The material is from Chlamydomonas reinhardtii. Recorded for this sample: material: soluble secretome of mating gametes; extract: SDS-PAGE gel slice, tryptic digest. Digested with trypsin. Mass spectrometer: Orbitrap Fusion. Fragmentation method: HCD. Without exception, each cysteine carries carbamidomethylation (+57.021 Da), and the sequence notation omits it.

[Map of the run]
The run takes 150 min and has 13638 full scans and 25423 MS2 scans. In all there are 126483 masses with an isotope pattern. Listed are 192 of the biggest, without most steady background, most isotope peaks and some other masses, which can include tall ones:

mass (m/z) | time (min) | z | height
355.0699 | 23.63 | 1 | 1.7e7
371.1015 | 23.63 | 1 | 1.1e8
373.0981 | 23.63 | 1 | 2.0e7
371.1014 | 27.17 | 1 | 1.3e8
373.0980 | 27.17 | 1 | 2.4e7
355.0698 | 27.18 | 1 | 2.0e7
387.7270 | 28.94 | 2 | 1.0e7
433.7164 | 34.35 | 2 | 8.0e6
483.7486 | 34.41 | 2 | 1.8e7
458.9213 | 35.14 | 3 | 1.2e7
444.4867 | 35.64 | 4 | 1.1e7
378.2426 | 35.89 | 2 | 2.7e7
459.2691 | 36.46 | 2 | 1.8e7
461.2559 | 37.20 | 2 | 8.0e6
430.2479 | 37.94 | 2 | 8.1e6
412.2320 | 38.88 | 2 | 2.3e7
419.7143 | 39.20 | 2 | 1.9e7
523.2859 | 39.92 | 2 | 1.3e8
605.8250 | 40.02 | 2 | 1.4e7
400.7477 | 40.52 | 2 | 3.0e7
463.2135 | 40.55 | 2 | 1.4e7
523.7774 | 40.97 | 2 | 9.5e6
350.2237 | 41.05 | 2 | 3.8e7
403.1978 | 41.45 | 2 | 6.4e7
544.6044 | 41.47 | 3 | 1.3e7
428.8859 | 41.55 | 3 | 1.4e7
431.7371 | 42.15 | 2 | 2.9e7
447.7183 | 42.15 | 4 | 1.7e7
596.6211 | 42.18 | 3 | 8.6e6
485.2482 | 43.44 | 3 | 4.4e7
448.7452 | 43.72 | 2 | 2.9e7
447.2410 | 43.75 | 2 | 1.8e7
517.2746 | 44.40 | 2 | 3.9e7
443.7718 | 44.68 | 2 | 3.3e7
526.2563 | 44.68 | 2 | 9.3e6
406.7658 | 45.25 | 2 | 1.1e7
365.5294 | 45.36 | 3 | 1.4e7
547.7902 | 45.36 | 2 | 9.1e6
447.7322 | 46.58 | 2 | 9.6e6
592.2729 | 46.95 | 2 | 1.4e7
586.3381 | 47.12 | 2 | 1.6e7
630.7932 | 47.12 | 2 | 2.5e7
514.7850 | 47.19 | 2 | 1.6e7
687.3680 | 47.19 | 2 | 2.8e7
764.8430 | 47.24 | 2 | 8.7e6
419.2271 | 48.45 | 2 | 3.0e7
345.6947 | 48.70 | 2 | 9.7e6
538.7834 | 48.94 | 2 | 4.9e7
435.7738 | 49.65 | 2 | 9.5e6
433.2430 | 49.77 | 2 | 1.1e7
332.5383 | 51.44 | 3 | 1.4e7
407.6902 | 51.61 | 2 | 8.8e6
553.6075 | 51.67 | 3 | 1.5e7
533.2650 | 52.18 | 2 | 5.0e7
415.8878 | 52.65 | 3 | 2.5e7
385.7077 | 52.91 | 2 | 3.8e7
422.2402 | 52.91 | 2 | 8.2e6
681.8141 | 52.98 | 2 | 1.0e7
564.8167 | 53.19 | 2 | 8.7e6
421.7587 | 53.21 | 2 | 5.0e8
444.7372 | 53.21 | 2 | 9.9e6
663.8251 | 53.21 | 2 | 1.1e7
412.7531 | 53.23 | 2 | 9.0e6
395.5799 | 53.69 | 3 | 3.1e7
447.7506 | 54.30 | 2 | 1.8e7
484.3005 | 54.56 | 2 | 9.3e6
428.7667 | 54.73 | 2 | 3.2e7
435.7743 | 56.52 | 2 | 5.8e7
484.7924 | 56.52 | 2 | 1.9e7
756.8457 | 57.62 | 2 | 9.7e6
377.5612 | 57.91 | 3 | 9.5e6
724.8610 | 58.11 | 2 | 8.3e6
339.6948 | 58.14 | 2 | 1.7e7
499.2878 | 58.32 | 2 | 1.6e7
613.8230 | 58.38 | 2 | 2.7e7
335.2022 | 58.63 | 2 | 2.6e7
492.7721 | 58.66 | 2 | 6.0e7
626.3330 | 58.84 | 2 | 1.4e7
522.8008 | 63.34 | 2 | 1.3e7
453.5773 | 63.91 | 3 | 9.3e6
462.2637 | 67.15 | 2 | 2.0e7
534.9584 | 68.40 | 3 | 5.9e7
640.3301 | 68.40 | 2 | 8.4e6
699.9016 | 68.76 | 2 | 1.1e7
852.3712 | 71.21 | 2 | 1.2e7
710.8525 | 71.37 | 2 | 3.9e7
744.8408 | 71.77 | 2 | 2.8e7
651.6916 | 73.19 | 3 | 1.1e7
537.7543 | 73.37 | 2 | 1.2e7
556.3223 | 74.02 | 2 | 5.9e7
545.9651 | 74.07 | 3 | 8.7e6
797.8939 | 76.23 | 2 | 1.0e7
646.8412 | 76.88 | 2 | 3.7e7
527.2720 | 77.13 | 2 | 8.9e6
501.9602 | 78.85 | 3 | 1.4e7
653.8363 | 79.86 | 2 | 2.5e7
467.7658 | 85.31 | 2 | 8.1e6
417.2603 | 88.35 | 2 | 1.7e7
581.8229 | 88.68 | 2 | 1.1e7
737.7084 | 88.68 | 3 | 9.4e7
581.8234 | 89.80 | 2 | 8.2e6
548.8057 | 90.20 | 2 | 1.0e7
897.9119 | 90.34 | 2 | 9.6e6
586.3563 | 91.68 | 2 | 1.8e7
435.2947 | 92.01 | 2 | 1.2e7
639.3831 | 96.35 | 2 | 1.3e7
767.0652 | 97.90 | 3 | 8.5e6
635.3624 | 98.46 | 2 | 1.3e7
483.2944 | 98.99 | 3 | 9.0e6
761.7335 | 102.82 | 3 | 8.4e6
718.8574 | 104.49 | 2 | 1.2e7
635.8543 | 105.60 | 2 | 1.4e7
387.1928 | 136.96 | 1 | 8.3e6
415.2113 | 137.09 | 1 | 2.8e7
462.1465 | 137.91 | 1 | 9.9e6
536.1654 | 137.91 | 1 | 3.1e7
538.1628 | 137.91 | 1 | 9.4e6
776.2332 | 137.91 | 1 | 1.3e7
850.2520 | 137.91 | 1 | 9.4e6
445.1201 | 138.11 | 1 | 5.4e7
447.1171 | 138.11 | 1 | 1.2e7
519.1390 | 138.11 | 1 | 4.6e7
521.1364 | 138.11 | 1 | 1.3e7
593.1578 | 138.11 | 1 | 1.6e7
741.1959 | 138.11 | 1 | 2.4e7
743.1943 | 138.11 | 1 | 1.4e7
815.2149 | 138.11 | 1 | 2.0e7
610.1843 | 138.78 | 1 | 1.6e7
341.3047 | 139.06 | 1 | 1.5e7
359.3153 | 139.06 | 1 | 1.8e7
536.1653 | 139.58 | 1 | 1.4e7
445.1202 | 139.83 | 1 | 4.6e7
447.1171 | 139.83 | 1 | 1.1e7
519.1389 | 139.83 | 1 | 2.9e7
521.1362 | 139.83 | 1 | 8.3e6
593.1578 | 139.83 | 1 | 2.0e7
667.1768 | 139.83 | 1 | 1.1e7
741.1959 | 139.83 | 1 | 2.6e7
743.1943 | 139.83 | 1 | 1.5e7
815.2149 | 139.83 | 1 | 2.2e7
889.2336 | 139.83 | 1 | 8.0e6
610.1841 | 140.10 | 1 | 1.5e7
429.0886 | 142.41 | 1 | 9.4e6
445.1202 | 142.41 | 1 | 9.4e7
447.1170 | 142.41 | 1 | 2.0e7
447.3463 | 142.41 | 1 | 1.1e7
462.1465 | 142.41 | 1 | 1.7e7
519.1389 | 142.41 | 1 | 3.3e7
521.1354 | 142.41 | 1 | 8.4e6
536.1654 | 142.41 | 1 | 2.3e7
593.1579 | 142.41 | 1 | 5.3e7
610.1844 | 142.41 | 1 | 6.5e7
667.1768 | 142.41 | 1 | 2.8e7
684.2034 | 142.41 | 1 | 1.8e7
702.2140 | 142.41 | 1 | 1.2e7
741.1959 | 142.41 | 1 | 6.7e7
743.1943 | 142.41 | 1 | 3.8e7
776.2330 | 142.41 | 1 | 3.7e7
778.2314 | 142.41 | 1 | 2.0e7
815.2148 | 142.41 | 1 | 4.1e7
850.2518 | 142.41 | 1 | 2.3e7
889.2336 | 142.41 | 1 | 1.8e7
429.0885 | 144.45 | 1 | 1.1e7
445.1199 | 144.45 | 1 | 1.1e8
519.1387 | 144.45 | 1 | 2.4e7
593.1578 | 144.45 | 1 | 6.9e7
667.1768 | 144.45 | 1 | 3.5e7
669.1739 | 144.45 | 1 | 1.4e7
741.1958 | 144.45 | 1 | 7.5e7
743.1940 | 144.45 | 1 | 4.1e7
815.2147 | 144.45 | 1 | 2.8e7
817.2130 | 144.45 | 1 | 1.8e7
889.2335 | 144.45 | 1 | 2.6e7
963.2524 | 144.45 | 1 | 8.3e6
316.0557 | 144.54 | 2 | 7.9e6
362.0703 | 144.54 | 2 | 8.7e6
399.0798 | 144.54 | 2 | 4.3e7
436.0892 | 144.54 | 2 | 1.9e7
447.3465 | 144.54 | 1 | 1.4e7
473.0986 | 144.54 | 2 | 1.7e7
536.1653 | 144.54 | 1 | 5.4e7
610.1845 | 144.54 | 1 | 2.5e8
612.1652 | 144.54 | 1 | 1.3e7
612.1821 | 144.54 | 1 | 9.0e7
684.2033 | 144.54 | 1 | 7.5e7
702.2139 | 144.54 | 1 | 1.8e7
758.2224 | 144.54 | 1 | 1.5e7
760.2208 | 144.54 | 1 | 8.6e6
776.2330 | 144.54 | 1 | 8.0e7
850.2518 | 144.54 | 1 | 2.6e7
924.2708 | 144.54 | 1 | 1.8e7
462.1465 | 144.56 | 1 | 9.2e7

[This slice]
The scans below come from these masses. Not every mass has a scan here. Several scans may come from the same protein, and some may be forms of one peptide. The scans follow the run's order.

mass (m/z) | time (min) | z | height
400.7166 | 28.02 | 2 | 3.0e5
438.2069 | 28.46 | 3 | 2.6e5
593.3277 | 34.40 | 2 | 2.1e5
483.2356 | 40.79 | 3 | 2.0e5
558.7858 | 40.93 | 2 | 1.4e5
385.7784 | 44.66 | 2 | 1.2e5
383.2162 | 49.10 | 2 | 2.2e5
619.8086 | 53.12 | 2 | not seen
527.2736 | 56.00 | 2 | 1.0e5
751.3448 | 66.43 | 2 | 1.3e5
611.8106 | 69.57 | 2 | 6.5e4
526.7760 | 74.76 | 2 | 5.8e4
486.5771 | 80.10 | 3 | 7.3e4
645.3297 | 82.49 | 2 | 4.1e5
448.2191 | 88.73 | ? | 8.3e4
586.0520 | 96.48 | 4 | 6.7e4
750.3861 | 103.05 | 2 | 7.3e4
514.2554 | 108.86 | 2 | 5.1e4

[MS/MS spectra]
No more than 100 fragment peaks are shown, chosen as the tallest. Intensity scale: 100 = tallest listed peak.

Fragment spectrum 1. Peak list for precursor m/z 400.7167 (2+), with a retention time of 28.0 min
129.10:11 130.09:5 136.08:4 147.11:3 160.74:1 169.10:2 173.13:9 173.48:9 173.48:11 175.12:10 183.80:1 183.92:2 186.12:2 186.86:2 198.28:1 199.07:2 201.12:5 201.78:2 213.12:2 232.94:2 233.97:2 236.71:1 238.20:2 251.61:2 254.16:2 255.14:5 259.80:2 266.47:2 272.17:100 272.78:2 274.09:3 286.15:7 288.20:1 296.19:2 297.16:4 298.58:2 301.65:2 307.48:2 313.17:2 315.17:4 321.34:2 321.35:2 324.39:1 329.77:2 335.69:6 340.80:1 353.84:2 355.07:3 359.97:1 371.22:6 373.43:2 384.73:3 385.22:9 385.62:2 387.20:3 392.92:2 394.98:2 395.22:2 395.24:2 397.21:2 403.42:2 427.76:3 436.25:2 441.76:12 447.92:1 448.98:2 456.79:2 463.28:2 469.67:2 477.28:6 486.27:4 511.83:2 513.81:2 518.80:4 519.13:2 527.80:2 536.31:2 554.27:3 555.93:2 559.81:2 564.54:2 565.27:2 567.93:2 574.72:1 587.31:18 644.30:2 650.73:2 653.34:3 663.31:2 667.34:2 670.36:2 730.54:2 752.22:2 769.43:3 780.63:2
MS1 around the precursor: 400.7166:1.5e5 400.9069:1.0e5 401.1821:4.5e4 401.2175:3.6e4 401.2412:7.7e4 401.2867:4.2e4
Peak assignments: 175.12 (y1 +R), 272.17 (y2 +P), 387.20 (y3 +D), 486.27 (y4 +V), 587.31 (y5 +T), 315.17 (b4), 254.16 (y2-H2O), 255.14 (y2-NH3), 297.16 (b4-H2O), 186.12 (a3)
Plausible peptides: {"GGVTVDPR": 0.99}
Protein: Glutamate dehydrogenase (CHLRE_05g232150v5, A0A2K3DS23)

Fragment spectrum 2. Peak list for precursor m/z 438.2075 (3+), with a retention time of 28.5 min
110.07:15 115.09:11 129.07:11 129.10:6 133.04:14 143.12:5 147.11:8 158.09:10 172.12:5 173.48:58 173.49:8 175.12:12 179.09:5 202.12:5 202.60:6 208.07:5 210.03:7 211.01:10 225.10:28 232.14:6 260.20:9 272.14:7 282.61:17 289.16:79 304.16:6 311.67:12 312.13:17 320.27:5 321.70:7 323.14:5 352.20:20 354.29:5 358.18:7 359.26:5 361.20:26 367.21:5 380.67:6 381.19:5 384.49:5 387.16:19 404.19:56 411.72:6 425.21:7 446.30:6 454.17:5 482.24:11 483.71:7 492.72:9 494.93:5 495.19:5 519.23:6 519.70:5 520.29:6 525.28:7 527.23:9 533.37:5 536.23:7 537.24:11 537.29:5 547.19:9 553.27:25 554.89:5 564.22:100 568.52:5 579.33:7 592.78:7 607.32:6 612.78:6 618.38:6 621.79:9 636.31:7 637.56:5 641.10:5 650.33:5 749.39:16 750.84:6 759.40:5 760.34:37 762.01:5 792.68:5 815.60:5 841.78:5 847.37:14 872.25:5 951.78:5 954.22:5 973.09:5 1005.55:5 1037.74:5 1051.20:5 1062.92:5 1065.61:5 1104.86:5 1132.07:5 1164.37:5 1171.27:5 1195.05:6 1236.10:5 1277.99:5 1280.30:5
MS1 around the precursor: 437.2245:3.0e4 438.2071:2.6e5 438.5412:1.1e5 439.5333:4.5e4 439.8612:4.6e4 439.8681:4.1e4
Peak assignments: 175.12 (y1 +R), 232.14 (y2 +G), 289.16 (y3 +G), 404.19 (y4 +N[Deamidated]), 202.60 (y4++), 564.22 (y5 +C), 282.61 (y5++), 760.34 (y7 +PV), 380.67 (y7++), 847.37 (y8 +S), 492.72 (y9++ +H), 536.23 (y10++ +S), 592.78 (y11++ +L), 129.07 (b2 +AG), 553.27 (b6), 650.33 (b7 +P), 749.39 (b8 +V), 158.09 (y1-NH3), 272.14 (y3-NH3), 387.16 (y4-NH3), 547.19 (y5-NH3), 483.71 (y9-H2O++), 527.23 (y10-H2O++), 525.28 (a6), 225.10 (SH internal), 312.13 (SHS internal), 425.21 (LSHS internal), 110.07 (imm. H), 133.04 (imm. C(cam))
Plausible peptides: {"AGLSHSPVCN[Deamidated]GGR": 0.99}
Protein: LciB (Pmp1, Q0ZAI6)

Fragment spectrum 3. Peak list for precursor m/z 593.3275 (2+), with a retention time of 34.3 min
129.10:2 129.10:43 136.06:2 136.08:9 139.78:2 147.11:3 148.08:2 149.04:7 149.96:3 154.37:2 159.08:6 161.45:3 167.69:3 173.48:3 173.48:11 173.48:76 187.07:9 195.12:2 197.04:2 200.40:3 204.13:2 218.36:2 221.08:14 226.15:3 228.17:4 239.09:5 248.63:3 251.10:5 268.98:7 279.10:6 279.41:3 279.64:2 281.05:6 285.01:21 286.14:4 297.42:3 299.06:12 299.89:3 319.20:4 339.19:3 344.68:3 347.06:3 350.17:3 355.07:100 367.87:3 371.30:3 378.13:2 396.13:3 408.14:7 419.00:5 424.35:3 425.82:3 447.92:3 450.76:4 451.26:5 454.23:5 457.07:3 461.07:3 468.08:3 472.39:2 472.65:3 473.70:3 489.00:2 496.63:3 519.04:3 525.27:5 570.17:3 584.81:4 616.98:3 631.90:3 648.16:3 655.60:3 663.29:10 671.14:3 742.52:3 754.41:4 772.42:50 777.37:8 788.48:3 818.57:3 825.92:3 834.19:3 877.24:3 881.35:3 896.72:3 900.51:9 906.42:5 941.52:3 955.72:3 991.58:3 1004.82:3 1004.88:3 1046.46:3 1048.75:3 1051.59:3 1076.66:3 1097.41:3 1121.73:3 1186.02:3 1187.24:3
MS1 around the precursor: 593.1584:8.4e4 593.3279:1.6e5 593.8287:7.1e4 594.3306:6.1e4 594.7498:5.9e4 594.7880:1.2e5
Peak assignments: 147.11 (y1 +K), 319.20 (y3 +AT), 772.42 (y7), 900.51 (y8 +K), 450.76 (y8++), 187.07 (b2 +DA), 286.14 (b3 +V), 129.10 (y1-H2O), 754.41 (y7-H2O), 159.08 (a2), 584.81 (parent-NH3++)
Plausible peptides: {"DAVKPLQDATK": 0.90}
Protein: Plastid lipid-associated protein/fibrillin conserved domain-containing protein (CHLRE_03g189300v5, A8IRT4)

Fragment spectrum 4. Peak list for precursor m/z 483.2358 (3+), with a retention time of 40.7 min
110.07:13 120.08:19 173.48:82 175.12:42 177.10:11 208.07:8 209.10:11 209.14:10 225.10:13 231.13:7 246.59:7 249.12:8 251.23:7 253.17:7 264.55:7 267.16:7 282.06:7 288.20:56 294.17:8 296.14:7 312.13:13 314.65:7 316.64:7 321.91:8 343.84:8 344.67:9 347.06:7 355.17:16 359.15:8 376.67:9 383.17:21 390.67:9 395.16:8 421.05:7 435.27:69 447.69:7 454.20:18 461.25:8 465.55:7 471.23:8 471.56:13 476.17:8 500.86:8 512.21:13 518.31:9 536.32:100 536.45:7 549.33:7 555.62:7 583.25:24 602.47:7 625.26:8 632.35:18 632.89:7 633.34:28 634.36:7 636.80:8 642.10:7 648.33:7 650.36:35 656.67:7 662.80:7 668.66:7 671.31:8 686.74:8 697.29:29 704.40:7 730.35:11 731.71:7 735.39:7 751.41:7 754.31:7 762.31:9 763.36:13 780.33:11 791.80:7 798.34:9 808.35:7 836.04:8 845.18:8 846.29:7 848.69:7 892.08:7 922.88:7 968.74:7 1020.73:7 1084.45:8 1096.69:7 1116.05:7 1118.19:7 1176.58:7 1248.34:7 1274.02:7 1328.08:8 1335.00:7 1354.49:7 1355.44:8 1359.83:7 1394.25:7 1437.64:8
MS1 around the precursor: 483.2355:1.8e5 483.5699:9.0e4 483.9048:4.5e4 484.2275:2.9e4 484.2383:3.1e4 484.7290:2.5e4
Peak assignments: 175.12 (y1 +R), 288.20 (y2 +L), 435.27 (y3 +F), 536.32 (y4 +T), 650.36 (y5 +N), 751.41 (y6 +T), 383.17 (b4), 454.20 (b5 +A), 583.25 (b6 +E), 697.29 (b7 +N), 798.34 (b8 +T), 518.31 (y4-H2O), 632.35 (y5-H2O), 633.34 (y5-NH3), 636.80 (y11-NH3++), 780.33 (b8-H2O), 390.67 (b8-H2O++), 447.69 (b9-H2O++), 355.17 (a4), 209.10 (HA internal), 225.10 (SH internal), 249.12 (TF internal), 296.14 (SHA internal), 312.13 (SSH internal), 110.07 (imm. H), 120.08 (imm. F)
Plausible peptides: {"ASSHAENTNTFLR": 0.99}
Protein: Glutamate dehydrogenase (CHLRE_05g232150v5, A0A2K3DS23)

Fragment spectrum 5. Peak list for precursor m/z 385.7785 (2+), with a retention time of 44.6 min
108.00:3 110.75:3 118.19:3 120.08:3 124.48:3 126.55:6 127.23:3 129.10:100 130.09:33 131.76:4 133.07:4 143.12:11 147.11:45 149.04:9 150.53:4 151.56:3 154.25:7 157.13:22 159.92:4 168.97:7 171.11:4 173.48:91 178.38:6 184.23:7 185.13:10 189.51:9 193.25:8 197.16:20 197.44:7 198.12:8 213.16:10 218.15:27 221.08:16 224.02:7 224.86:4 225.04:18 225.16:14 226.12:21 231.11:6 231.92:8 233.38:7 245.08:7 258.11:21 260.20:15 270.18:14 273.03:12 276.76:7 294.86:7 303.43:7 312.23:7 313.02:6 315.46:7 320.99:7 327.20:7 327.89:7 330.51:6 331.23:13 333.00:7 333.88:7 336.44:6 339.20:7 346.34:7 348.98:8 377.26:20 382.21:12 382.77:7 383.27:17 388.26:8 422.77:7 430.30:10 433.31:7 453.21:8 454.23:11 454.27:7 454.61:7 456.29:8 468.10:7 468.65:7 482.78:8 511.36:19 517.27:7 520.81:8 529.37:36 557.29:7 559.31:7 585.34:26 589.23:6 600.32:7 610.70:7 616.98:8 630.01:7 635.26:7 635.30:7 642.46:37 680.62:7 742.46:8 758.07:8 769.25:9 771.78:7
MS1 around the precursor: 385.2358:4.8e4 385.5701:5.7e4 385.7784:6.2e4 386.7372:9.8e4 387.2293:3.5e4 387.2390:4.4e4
Peak assignments: 147.11 (y1 +K), 260.20 (y2 +I), 331.23 (y3 +A), 430.30 (y4 +V), 529.37 (y5 +V), 642.46 (y6 +L), 511.36 (b5), 129.10 (y1-H2O), 130.09 (y1-NH3), 225.16 (b2-NH3), 377.26 (parent-NH3++), 270.18 (VVA internal), 312.23 (LVV internal), 383.27 (LVVA internal)
Plausible peptides: {"KLVVAIK": 0.99}
Protein: Glutamate dehydrogenase (CHLRE_05g232150v5, A0A2K3DS23)

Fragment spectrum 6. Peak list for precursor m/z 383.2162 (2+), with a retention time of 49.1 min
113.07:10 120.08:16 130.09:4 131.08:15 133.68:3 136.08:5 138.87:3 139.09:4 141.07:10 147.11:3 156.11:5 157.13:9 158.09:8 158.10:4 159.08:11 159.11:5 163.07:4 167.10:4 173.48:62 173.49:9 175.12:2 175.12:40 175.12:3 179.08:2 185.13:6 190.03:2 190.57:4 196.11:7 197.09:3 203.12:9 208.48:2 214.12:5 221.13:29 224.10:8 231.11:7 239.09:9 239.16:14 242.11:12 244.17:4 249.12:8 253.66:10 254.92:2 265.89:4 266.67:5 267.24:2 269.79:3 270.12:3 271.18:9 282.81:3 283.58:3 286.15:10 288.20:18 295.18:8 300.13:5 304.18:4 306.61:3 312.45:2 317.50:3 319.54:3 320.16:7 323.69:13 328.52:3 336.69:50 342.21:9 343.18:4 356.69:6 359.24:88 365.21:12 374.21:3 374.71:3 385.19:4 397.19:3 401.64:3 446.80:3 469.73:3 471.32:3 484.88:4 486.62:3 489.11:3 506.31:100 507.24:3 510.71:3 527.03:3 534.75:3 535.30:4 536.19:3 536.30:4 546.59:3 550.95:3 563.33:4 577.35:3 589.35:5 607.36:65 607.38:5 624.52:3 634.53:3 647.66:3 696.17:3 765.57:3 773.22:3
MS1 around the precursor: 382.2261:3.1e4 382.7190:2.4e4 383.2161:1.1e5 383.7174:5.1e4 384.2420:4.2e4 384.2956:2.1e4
Peak assignments: 175.12 (y1 +R), 288.20 (y2 +I), 359.24 (y3 +A), 506.31 (y4 +F), 253.66 (y4++), 607.36 (y5 +T), 304.18 (y5++), 159.08 (b2 +GT), 158.09 (y1-NH3), 271.18 (y2-NH3), 342.21 (y3-NH3), 589.35 (y5-H2O), 295.18 (y5-H2O++), 141.07 (b2-H2O), 242.11 (b3-H2O), 131.08 (a2), 374.21 (parent-H2O++), 157.13 (AI-CO internal), 185.13 (AI internal), 221.13 (TF-CO internal), 231.11 (TF-H2O internal), 249.12 (TF internal), 320.16 (TFA internal), 120.08 (imm. F)
Plausible peptides: {"GTTFAIR": 0.95}
Protein: Glutamate dehydrogenase (CHLRE_05g232150v5, A0A2K3DS23)

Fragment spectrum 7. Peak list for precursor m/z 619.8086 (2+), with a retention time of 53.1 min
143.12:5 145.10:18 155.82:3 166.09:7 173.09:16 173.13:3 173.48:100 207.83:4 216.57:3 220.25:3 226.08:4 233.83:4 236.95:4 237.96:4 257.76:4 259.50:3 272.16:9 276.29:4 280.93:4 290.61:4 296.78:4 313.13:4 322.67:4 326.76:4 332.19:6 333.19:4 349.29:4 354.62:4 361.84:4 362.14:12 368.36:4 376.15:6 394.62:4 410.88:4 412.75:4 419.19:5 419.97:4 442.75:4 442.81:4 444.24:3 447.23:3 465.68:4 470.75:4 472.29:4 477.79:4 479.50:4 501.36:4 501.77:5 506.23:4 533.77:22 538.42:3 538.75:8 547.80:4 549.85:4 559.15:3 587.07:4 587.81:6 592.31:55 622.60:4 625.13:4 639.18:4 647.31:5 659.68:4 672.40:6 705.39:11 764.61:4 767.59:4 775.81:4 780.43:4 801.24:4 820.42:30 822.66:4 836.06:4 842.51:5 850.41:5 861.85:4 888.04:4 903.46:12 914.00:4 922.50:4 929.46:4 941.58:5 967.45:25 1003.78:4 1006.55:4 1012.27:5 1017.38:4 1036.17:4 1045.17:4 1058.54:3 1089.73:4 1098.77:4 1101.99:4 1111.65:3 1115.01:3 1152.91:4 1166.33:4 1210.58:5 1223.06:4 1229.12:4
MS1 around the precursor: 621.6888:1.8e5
Peak assignments: 332.19 (y4), 592.31 (y6 +PY), 705.39 (y7 +I), 820.42 (y8 +D), 967.45 (y9 +M[Oxidation]), 533.77 (y10++ +V), 173.09 (b2 +TA), 272.16 (b3 +V), 419.19 (b4 +M[Oxidation]), 647.31 (b6 +DI), 903.46 (y9-CH4SO), 501.77 (y10-CH4SO++), 145.10 (a2), 587.81 (parent-CH4SO++), 362.14 (VM[Oxidation]D internal), 376.15 (M[Oxidation]DI internal)
Plausible peptides: {"TAVM[Oxidation]DIPYGGAK": 0.99}
Protein: Glutamate dehydrogenase (CHLRE_05g232150v5, A0A2K3DS23)

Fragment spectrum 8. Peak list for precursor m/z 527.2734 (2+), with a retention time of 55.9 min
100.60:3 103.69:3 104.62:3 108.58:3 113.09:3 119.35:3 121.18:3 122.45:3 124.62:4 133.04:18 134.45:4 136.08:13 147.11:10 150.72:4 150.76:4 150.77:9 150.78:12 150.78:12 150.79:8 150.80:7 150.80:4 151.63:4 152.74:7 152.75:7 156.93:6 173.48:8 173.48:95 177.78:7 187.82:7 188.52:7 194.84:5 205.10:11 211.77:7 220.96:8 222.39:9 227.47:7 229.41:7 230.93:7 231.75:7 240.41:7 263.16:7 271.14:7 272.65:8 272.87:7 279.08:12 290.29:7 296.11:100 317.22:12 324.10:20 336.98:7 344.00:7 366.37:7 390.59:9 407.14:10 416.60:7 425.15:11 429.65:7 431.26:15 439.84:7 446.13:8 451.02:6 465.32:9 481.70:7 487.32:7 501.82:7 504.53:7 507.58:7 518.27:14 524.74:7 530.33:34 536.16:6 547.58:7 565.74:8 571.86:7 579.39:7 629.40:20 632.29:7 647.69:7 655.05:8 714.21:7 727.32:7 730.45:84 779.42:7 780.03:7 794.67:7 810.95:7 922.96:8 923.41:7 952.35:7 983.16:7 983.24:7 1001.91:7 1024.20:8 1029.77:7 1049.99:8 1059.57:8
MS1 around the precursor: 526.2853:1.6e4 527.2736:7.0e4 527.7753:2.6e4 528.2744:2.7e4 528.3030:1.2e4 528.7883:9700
Peak assignments: 147.11 (y1 +K), 317.22 (y3 +GL), 431.26 (y4 +N), 530.33 (y5 +V), 629.40 (y6 +V), 730.45 (y7 +T), 324.10 (b2 +CY), 425.15 (b3 +T), 407.14 (b3-H2O), 133.04 (a1), 296.11 (a2), 518.27 (parent-H2O++), 271.14 (VNG internal), 136.08 (imm. Y)
Plausible peptides: {"CYTVVNGLK": 0.99}
Protein: LciB (Pmp1, Q0ZAI6)

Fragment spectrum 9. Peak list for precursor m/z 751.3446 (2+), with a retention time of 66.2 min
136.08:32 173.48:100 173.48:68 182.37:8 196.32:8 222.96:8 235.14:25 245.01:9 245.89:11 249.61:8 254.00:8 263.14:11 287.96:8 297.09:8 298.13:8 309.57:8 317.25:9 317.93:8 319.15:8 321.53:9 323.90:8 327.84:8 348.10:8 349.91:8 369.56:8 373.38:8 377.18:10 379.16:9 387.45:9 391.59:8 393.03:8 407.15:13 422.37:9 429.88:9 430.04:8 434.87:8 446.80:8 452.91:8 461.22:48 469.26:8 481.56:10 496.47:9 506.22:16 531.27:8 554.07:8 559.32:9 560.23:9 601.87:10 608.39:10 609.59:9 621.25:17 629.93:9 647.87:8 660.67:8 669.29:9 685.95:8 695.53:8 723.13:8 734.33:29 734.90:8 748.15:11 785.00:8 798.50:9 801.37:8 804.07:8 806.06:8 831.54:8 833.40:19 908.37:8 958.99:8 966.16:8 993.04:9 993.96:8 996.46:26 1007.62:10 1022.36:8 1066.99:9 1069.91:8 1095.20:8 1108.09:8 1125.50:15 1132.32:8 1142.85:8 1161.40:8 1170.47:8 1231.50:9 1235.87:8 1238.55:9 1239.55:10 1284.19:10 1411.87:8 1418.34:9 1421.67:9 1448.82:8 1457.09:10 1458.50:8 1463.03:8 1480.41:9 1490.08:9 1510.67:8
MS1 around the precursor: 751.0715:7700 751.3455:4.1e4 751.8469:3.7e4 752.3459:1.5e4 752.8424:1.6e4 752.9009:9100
Peak assignments: 461.22 (y4), 621.25 (y5 +C), 734.33 (y6 +L), 833.40 (y7 +V), 996.46 (y8 +Y), 1125.50 (y9 +E), 1239.55 (y10 +N), 263.14 (b2 +YV), 377.18 (b3 +N), 506.22 (b4 +E), 669.29 (b5 +Y), 235.14 (a2), 407.15 (NEY internal), 136.08 (imm. Y)
Plausible peptides: {"YVNEYVLCPGCK": 0.99}
Protein: Eukaryotic translation initiation factor 2 subunit beta (CHLRE_12g531550v5, A0A2K3D4U8)

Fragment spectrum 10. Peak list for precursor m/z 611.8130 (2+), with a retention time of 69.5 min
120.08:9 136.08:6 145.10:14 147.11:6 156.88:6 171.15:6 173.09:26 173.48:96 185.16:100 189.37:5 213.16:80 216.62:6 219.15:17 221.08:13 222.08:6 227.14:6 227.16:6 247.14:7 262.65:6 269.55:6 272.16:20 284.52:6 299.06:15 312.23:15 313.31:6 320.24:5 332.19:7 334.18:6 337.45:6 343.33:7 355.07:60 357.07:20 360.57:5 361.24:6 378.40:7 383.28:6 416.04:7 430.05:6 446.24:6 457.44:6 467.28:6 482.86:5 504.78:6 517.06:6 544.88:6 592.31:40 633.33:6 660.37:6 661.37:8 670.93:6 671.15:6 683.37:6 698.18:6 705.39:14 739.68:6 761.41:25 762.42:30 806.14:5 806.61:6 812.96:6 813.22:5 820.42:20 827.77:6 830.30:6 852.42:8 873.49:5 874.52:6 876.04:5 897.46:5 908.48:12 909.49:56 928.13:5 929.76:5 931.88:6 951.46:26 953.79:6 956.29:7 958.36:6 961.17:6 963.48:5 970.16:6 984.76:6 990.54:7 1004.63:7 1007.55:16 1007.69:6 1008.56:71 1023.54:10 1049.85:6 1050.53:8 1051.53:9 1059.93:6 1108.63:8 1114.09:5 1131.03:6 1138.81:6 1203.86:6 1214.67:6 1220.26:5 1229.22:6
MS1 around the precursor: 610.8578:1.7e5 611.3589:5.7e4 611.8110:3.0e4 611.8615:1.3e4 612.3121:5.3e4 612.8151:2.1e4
Against scan 7, the neutral mass is about 15.99 Da lighter. Recurring here: that scan's b2, b3, y4, y6, y7 and y8. Moved by the same mass: scan 7's y9 to 951.46.
Peak assignments: 147.11 (y1 +K), 332.19 (y4 +GGA), 592.31 (y6 +PY), 705.39 (y7 +I), 820.42 (y8 +D), 951.46 (y9 +M), 1050.53 (y10 +V), 173.09 (b2 +TA), 272.16 (b3 +V), 145.10 (a2), 136.08 (imm. Y), 1051.53 (y10 isotope)
Plausible peptides: {"TAVMDIPYGGAK": 0.90}
Protein: Glutamate dehydrogenase (CHLRE_05g232150v5, A0A2K3DS23)
Probably mixed in: IVVFTNQGTIK (2+), giving 213.16 (b2), 312.23 (b3), 361.24 (y3), 660.37 (y6), 761.41 (y7), 908.48 (y8), 1007.55 (y9)

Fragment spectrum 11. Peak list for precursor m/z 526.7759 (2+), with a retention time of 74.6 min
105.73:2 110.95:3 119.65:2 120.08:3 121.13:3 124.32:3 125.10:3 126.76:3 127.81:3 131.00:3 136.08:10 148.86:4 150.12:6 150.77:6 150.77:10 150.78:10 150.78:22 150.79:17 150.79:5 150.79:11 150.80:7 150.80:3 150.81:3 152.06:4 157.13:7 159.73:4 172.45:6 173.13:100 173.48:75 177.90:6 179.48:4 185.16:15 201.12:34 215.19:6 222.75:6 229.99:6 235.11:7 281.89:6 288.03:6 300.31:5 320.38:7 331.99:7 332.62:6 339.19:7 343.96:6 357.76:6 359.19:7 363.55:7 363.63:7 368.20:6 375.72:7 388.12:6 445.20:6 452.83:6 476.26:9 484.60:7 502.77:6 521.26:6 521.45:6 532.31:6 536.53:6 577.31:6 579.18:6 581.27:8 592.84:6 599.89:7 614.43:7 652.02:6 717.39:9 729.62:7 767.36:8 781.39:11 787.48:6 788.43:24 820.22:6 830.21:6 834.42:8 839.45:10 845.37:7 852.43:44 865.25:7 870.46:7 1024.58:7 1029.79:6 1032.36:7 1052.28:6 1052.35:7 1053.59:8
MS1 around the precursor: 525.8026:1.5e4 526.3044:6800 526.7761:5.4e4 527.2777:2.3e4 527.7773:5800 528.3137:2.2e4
Peak assignments: 581.27 (y4), 781.39 (y6 +SL), 852.43 (y7 +A), 201.12 (b2 +SL), 359.19 (b4 +AS), 717.39 (y6-CH4SO), 788.43 (y7-CH4SO), 834.42 (y7-H2O), 173.13 (a2)
Plausible peptides: {"SLASLM[Oxidation]TWK": 0.98}
Protein: Glutamate dehydrogenase (CHLRE_05g232150v5, A0A2K3DS23)

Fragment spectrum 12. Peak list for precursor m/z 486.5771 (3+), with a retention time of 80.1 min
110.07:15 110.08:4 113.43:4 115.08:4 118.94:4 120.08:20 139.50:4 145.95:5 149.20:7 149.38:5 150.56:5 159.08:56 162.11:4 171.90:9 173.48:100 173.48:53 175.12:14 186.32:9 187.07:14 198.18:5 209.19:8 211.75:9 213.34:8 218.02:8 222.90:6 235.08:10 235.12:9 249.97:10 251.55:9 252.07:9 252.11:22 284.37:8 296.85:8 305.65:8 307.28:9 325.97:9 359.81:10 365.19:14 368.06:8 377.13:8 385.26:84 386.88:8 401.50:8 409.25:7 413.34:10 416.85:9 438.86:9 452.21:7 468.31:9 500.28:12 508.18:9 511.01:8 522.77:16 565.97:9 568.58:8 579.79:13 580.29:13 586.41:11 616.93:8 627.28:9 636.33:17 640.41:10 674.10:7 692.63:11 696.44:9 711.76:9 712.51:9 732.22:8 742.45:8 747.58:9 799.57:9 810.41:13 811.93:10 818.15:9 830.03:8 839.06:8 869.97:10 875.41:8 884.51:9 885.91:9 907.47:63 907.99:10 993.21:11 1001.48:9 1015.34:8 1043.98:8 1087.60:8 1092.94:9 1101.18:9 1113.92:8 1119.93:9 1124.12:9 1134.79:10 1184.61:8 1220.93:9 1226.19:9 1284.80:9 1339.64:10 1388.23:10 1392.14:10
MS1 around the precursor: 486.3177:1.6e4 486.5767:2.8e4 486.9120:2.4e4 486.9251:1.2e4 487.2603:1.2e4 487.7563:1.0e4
Peak assignments: 175.12 (y1 +R), 385.26 (y3 +PI), 500.28 (y4 +D), 810.41 (y6 +YF), 907.47 (y7 +P), 522.77 (y8++ +H), 579.79 (y9++ +N), 636.33 (y10++ +L), 187.07 (b2 +DA), 159.08 (a2), 365.19 (LNH internal), 110.07 (imm. H), 120.08 (imm. F), 580.29 (y9++ isotope)
Plausible peptides: {"DALNHPYFDPIR": 0.99}
Protein: non-specific serine/threonine protein kinase (CHLRE_16g665600v5, A8JF80)

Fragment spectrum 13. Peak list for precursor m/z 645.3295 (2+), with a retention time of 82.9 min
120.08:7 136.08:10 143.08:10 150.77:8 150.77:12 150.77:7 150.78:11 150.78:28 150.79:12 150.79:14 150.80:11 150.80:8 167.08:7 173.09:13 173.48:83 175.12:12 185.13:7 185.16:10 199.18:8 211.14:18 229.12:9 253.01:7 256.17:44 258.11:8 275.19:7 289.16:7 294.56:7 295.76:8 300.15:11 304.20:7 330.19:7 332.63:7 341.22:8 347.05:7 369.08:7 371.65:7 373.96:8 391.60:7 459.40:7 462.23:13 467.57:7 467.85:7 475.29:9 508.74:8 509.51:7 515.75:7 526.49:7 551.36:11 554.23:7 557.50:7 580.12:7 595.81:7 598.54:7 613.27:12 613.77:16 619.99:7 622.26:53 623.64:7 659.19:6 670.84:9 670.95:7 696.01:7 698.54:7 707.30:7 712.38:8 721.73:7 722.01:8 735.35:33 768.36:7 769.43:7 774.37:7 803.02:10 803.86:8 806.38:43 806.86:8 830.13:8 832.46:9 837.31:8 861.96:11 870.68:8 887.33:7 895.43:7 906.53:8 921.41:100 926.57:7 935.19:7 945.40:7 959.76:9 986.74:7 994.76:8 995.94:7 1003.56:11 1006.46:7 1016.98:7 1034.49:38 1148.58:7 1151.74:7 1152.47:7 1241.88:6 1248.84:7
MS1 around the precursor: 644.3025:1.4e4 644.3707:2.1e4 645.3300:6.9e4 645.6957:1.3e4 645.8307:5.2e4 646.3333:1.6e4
Peak assignments: 175.12 (y1 +R), 462.23 (y4 +GTE), 622.26 (y5 +C), 735.35 (y6 +I), 806.38 (y7 +A), 921.41 (y8 +D), 1034.49 (y9 +L), 143.08 (b2 +AA), 256.17 (b3 +L), 508.74 (y9-H2O++), 300.15 (LDA internal)
Plausible peptides: {"AALLDAICGTER": 0.99}
Protein: Plastid lipid-associated protein/fibrillin conserved domain-containing protein (CHLRE_03g189300v5, A8IRT4)

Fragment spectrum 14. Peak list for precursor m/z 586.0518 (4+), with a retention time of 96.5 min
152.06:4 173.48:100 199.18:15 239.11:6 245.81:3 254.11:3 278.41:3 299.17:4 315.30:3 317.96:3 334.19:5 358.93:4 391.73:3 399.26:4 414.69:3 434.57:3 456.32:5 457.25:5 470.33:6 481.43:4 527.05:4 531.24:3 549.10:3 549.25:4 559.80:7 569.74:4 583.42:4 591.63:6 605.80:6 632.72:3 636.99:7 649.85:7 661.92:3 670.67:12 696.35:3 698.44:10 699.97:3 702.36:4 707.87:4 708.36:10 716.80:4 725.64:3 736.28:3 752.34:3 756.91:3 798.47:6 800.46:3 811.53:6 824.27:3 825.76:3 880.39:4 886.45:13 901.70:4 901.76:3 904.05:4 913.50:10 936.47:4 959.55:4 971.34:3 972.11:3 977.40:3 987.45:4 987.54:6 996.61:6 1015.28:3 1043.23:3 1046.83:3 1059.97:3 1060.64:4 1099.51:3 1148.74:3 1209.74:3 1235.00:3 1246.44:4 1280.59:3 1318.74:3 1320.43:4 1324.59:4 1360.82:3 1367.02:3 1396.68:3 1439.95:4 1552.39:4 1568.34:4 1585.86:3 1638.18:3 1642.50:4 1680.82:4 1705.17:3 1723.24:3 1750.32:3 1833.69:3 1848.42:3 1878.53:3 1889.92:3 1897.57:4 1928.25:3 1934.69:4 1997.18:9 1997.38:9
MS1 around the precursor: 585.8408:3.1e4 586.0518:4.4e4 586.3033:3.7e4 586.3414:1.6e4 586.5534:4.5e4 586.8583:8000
Peak assignments: no ion series assigned
Plausible peptides: unassigned
Several fragments fit a peptide of similar m/z: SSGGALDLPLIK (2+), giving 470.33 (y4), 583.42 (y5), 698.44 (y6), 811.53 (y7), 996.61 (y10)

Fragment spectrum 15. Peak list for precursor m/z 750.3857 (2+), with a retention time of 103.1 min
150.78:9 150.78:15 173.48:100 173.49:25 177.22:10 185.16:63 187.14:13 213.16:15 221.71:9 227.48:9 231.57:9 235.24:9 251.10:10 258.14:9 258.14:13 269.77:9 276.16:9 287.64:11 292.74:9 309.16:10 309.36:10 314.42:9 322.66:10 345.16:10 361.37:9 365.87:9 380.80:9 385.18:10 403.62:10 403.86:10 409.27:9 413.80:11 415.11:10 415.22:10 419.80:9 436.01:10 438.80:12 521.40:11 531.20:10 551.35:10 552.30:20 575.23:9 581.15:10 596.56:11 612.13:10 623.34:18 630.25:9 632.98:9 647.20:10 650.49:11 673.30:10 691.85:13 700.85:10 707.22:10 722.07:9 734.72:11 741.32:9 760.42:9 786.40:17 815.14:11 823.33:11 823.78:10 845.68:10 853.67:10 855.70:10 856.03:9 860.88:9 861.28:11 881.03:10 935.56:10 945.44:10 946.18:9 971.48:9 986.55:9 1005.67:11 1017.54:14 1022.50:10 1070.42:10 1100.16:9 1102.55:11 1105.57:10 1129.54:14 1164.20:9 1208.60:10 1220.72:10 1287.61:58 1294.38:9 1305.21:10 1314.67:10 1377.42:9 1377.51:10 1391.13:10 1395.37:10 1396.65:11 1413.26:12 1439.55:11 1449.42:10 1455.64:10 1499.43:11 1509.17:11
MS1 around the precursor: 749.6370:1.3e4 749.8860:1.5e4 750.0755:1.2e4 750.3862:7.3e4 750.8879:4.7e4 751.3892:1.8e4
Peak assignments: 276.16 (y2 +EK), 552.30 (y4 +YL), 623.34 (y5 +A), 786.40 (y6 +Y), 1129.54 (y9 +DDL), 1287.61 (y11 +GT), 700.85 (y12++ +L), 213.16 (b2 +VL), 258.14 (y2-H2O), 691.85 (y12-H2O++), 185.16 (a2)
Plausible peptides: {"VLGTDDLYAYLEK": 0.99}
Protein: non-specific serine/threonine protein kinase (CHLRE_16g665600v5, A8JF80)

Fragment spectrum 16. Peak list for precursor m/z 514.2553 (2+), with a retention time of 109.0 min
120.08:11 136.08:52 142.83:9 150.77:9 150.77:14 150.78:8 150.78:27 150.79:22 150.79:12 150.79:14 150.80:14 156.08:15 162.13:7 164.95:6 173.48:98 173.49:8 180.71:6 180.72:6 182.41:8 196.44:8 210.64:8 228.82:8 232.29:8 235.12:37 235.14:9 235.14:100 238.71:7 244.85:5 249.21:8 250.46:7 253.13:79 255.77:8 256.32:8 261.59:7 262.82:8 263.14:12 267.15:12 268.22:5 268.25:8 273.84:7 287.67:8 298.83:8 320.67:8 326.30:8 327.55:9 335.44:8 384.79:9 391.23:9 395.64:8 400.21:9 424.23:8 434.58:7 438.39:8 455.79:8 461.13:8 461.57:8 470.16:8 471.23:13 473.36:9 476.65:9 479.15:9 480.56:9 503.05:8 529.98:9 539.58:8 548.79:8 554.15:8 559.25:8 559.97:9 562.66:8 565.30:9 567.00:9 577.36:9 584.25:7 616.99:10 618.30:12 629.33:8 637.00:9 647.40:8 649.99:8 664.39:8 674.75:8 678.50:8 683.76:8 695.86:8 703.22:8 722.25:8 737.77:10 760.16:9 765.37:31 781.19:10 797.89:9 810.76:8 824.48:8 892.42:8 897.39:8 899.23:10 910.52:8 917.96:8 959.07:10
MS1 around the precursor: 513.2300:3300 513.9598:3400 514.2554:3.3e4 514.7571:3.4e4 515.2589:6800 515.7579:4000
Peak assignments: 156.08 (y1 +H), 253.13 (y2 +P), 471.23 (y4 +AF), 618.30 (y5 +F), 765.37 (y6 +F), 263.14 (b2 +YV), 235.12 (y2-H2O), 235.14 (a2), 120.08 (imm. F), 136.08 (imm. Y)
Plausible peptides: {"YVFFAFPH": 0.98}
Protein: LciB (Pmp1, Q0ZAI6)

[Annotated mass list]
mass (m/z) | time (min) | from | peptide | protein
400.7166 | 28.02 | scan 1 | GGVTVDPR | Glutamate dehydrogenase (A0A2K3DS23)
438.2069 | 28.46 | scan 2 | AGLSHSPVCN[Deamidated]GGR | Pmp1
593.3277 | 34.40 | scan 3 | DAVKPLQDATK | Plastid lipid-associated protein/fibrillin conserved domain-containing protein (A8IRT4)
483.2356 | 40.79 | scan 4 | ASSHAENTNTFLR | Glutamate dehydrogenase (A0A2K3DS23)
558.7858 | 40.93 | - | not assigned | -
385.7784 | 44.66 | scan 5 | KLVVAIK | Glutamate dehydrogenase (A0A2K3DS23)
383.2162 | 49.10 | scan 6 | GTTFAIR | Glutamate dehydrogenase (A0A2K3DS23)
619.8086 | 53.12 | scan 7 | TAVM[Oxidation]DIPYGGAK | Glutamate dehydrogenase (A0A2K3DS23)
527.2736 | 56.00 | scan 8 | CYTVVNGLK | Pmp1
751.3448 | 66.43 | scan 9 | YVNEYVLCPGCK | Eukaryotic translation initiation factor 2 subunit beta (A0A2K3D4U8)
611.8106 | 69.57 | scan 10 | TAVMDIPYGGAK | Glutamate dehydrogenase (A0A2K3DS23)
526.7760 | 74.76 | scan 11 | SLASLM[Oxidation]TWK | Glutamate dehydrogenase (A0A2K3DS23)
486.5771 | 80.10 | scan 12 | DALNHPYFDPIR | non-specific serine/threonine protein kinase (A8JF80)
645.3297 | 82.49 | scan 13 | AALLDAICGTER | Plastid lipid-associated protein/fibrillin conserved domain-containing protein (A8IRT4)
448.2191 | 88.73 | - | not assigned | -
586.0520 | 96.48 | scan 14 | not assigned | -
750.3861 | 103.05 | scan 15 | VLGTDDLYAYLEK | non-specific serine/threonine protein kinase (A8JF80)
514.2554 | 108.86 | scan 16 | YVFFAFPH | Pmp1

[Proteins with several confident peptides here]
- Scans 1, 4, 5, 6, 7, 10 and 11: 6 peptides of Glutamate dehydrogenase (CHLRE_05g232150v5, A0A2K3DS23). These scans cover residues 37-49, 119-147, 160-166 and 225-231 of its 448 residues.
- Scans 2, 8 and 16: 3 peptides of LciB (Pmp1, Q0ZAI6). These scans cover residues 158-170, 173-180 and 320-328 of its 448 residues.
- Scans 3 and 13: 2 peptides of Plastid lipid-associated protein/fibrillin conserved domain-containing protein (CHLRE_03g189300v5, A8IRT4). These scans cover residues 85-96 and 241-251 of its 314 residues.
- Scans 12 and 15: 2 peptides of non-specific serine/threonine protein kinase (CHLRE_16g665600v5, A8JF80). These scans cover residues 251-263 and 320-331 of its 339 residues.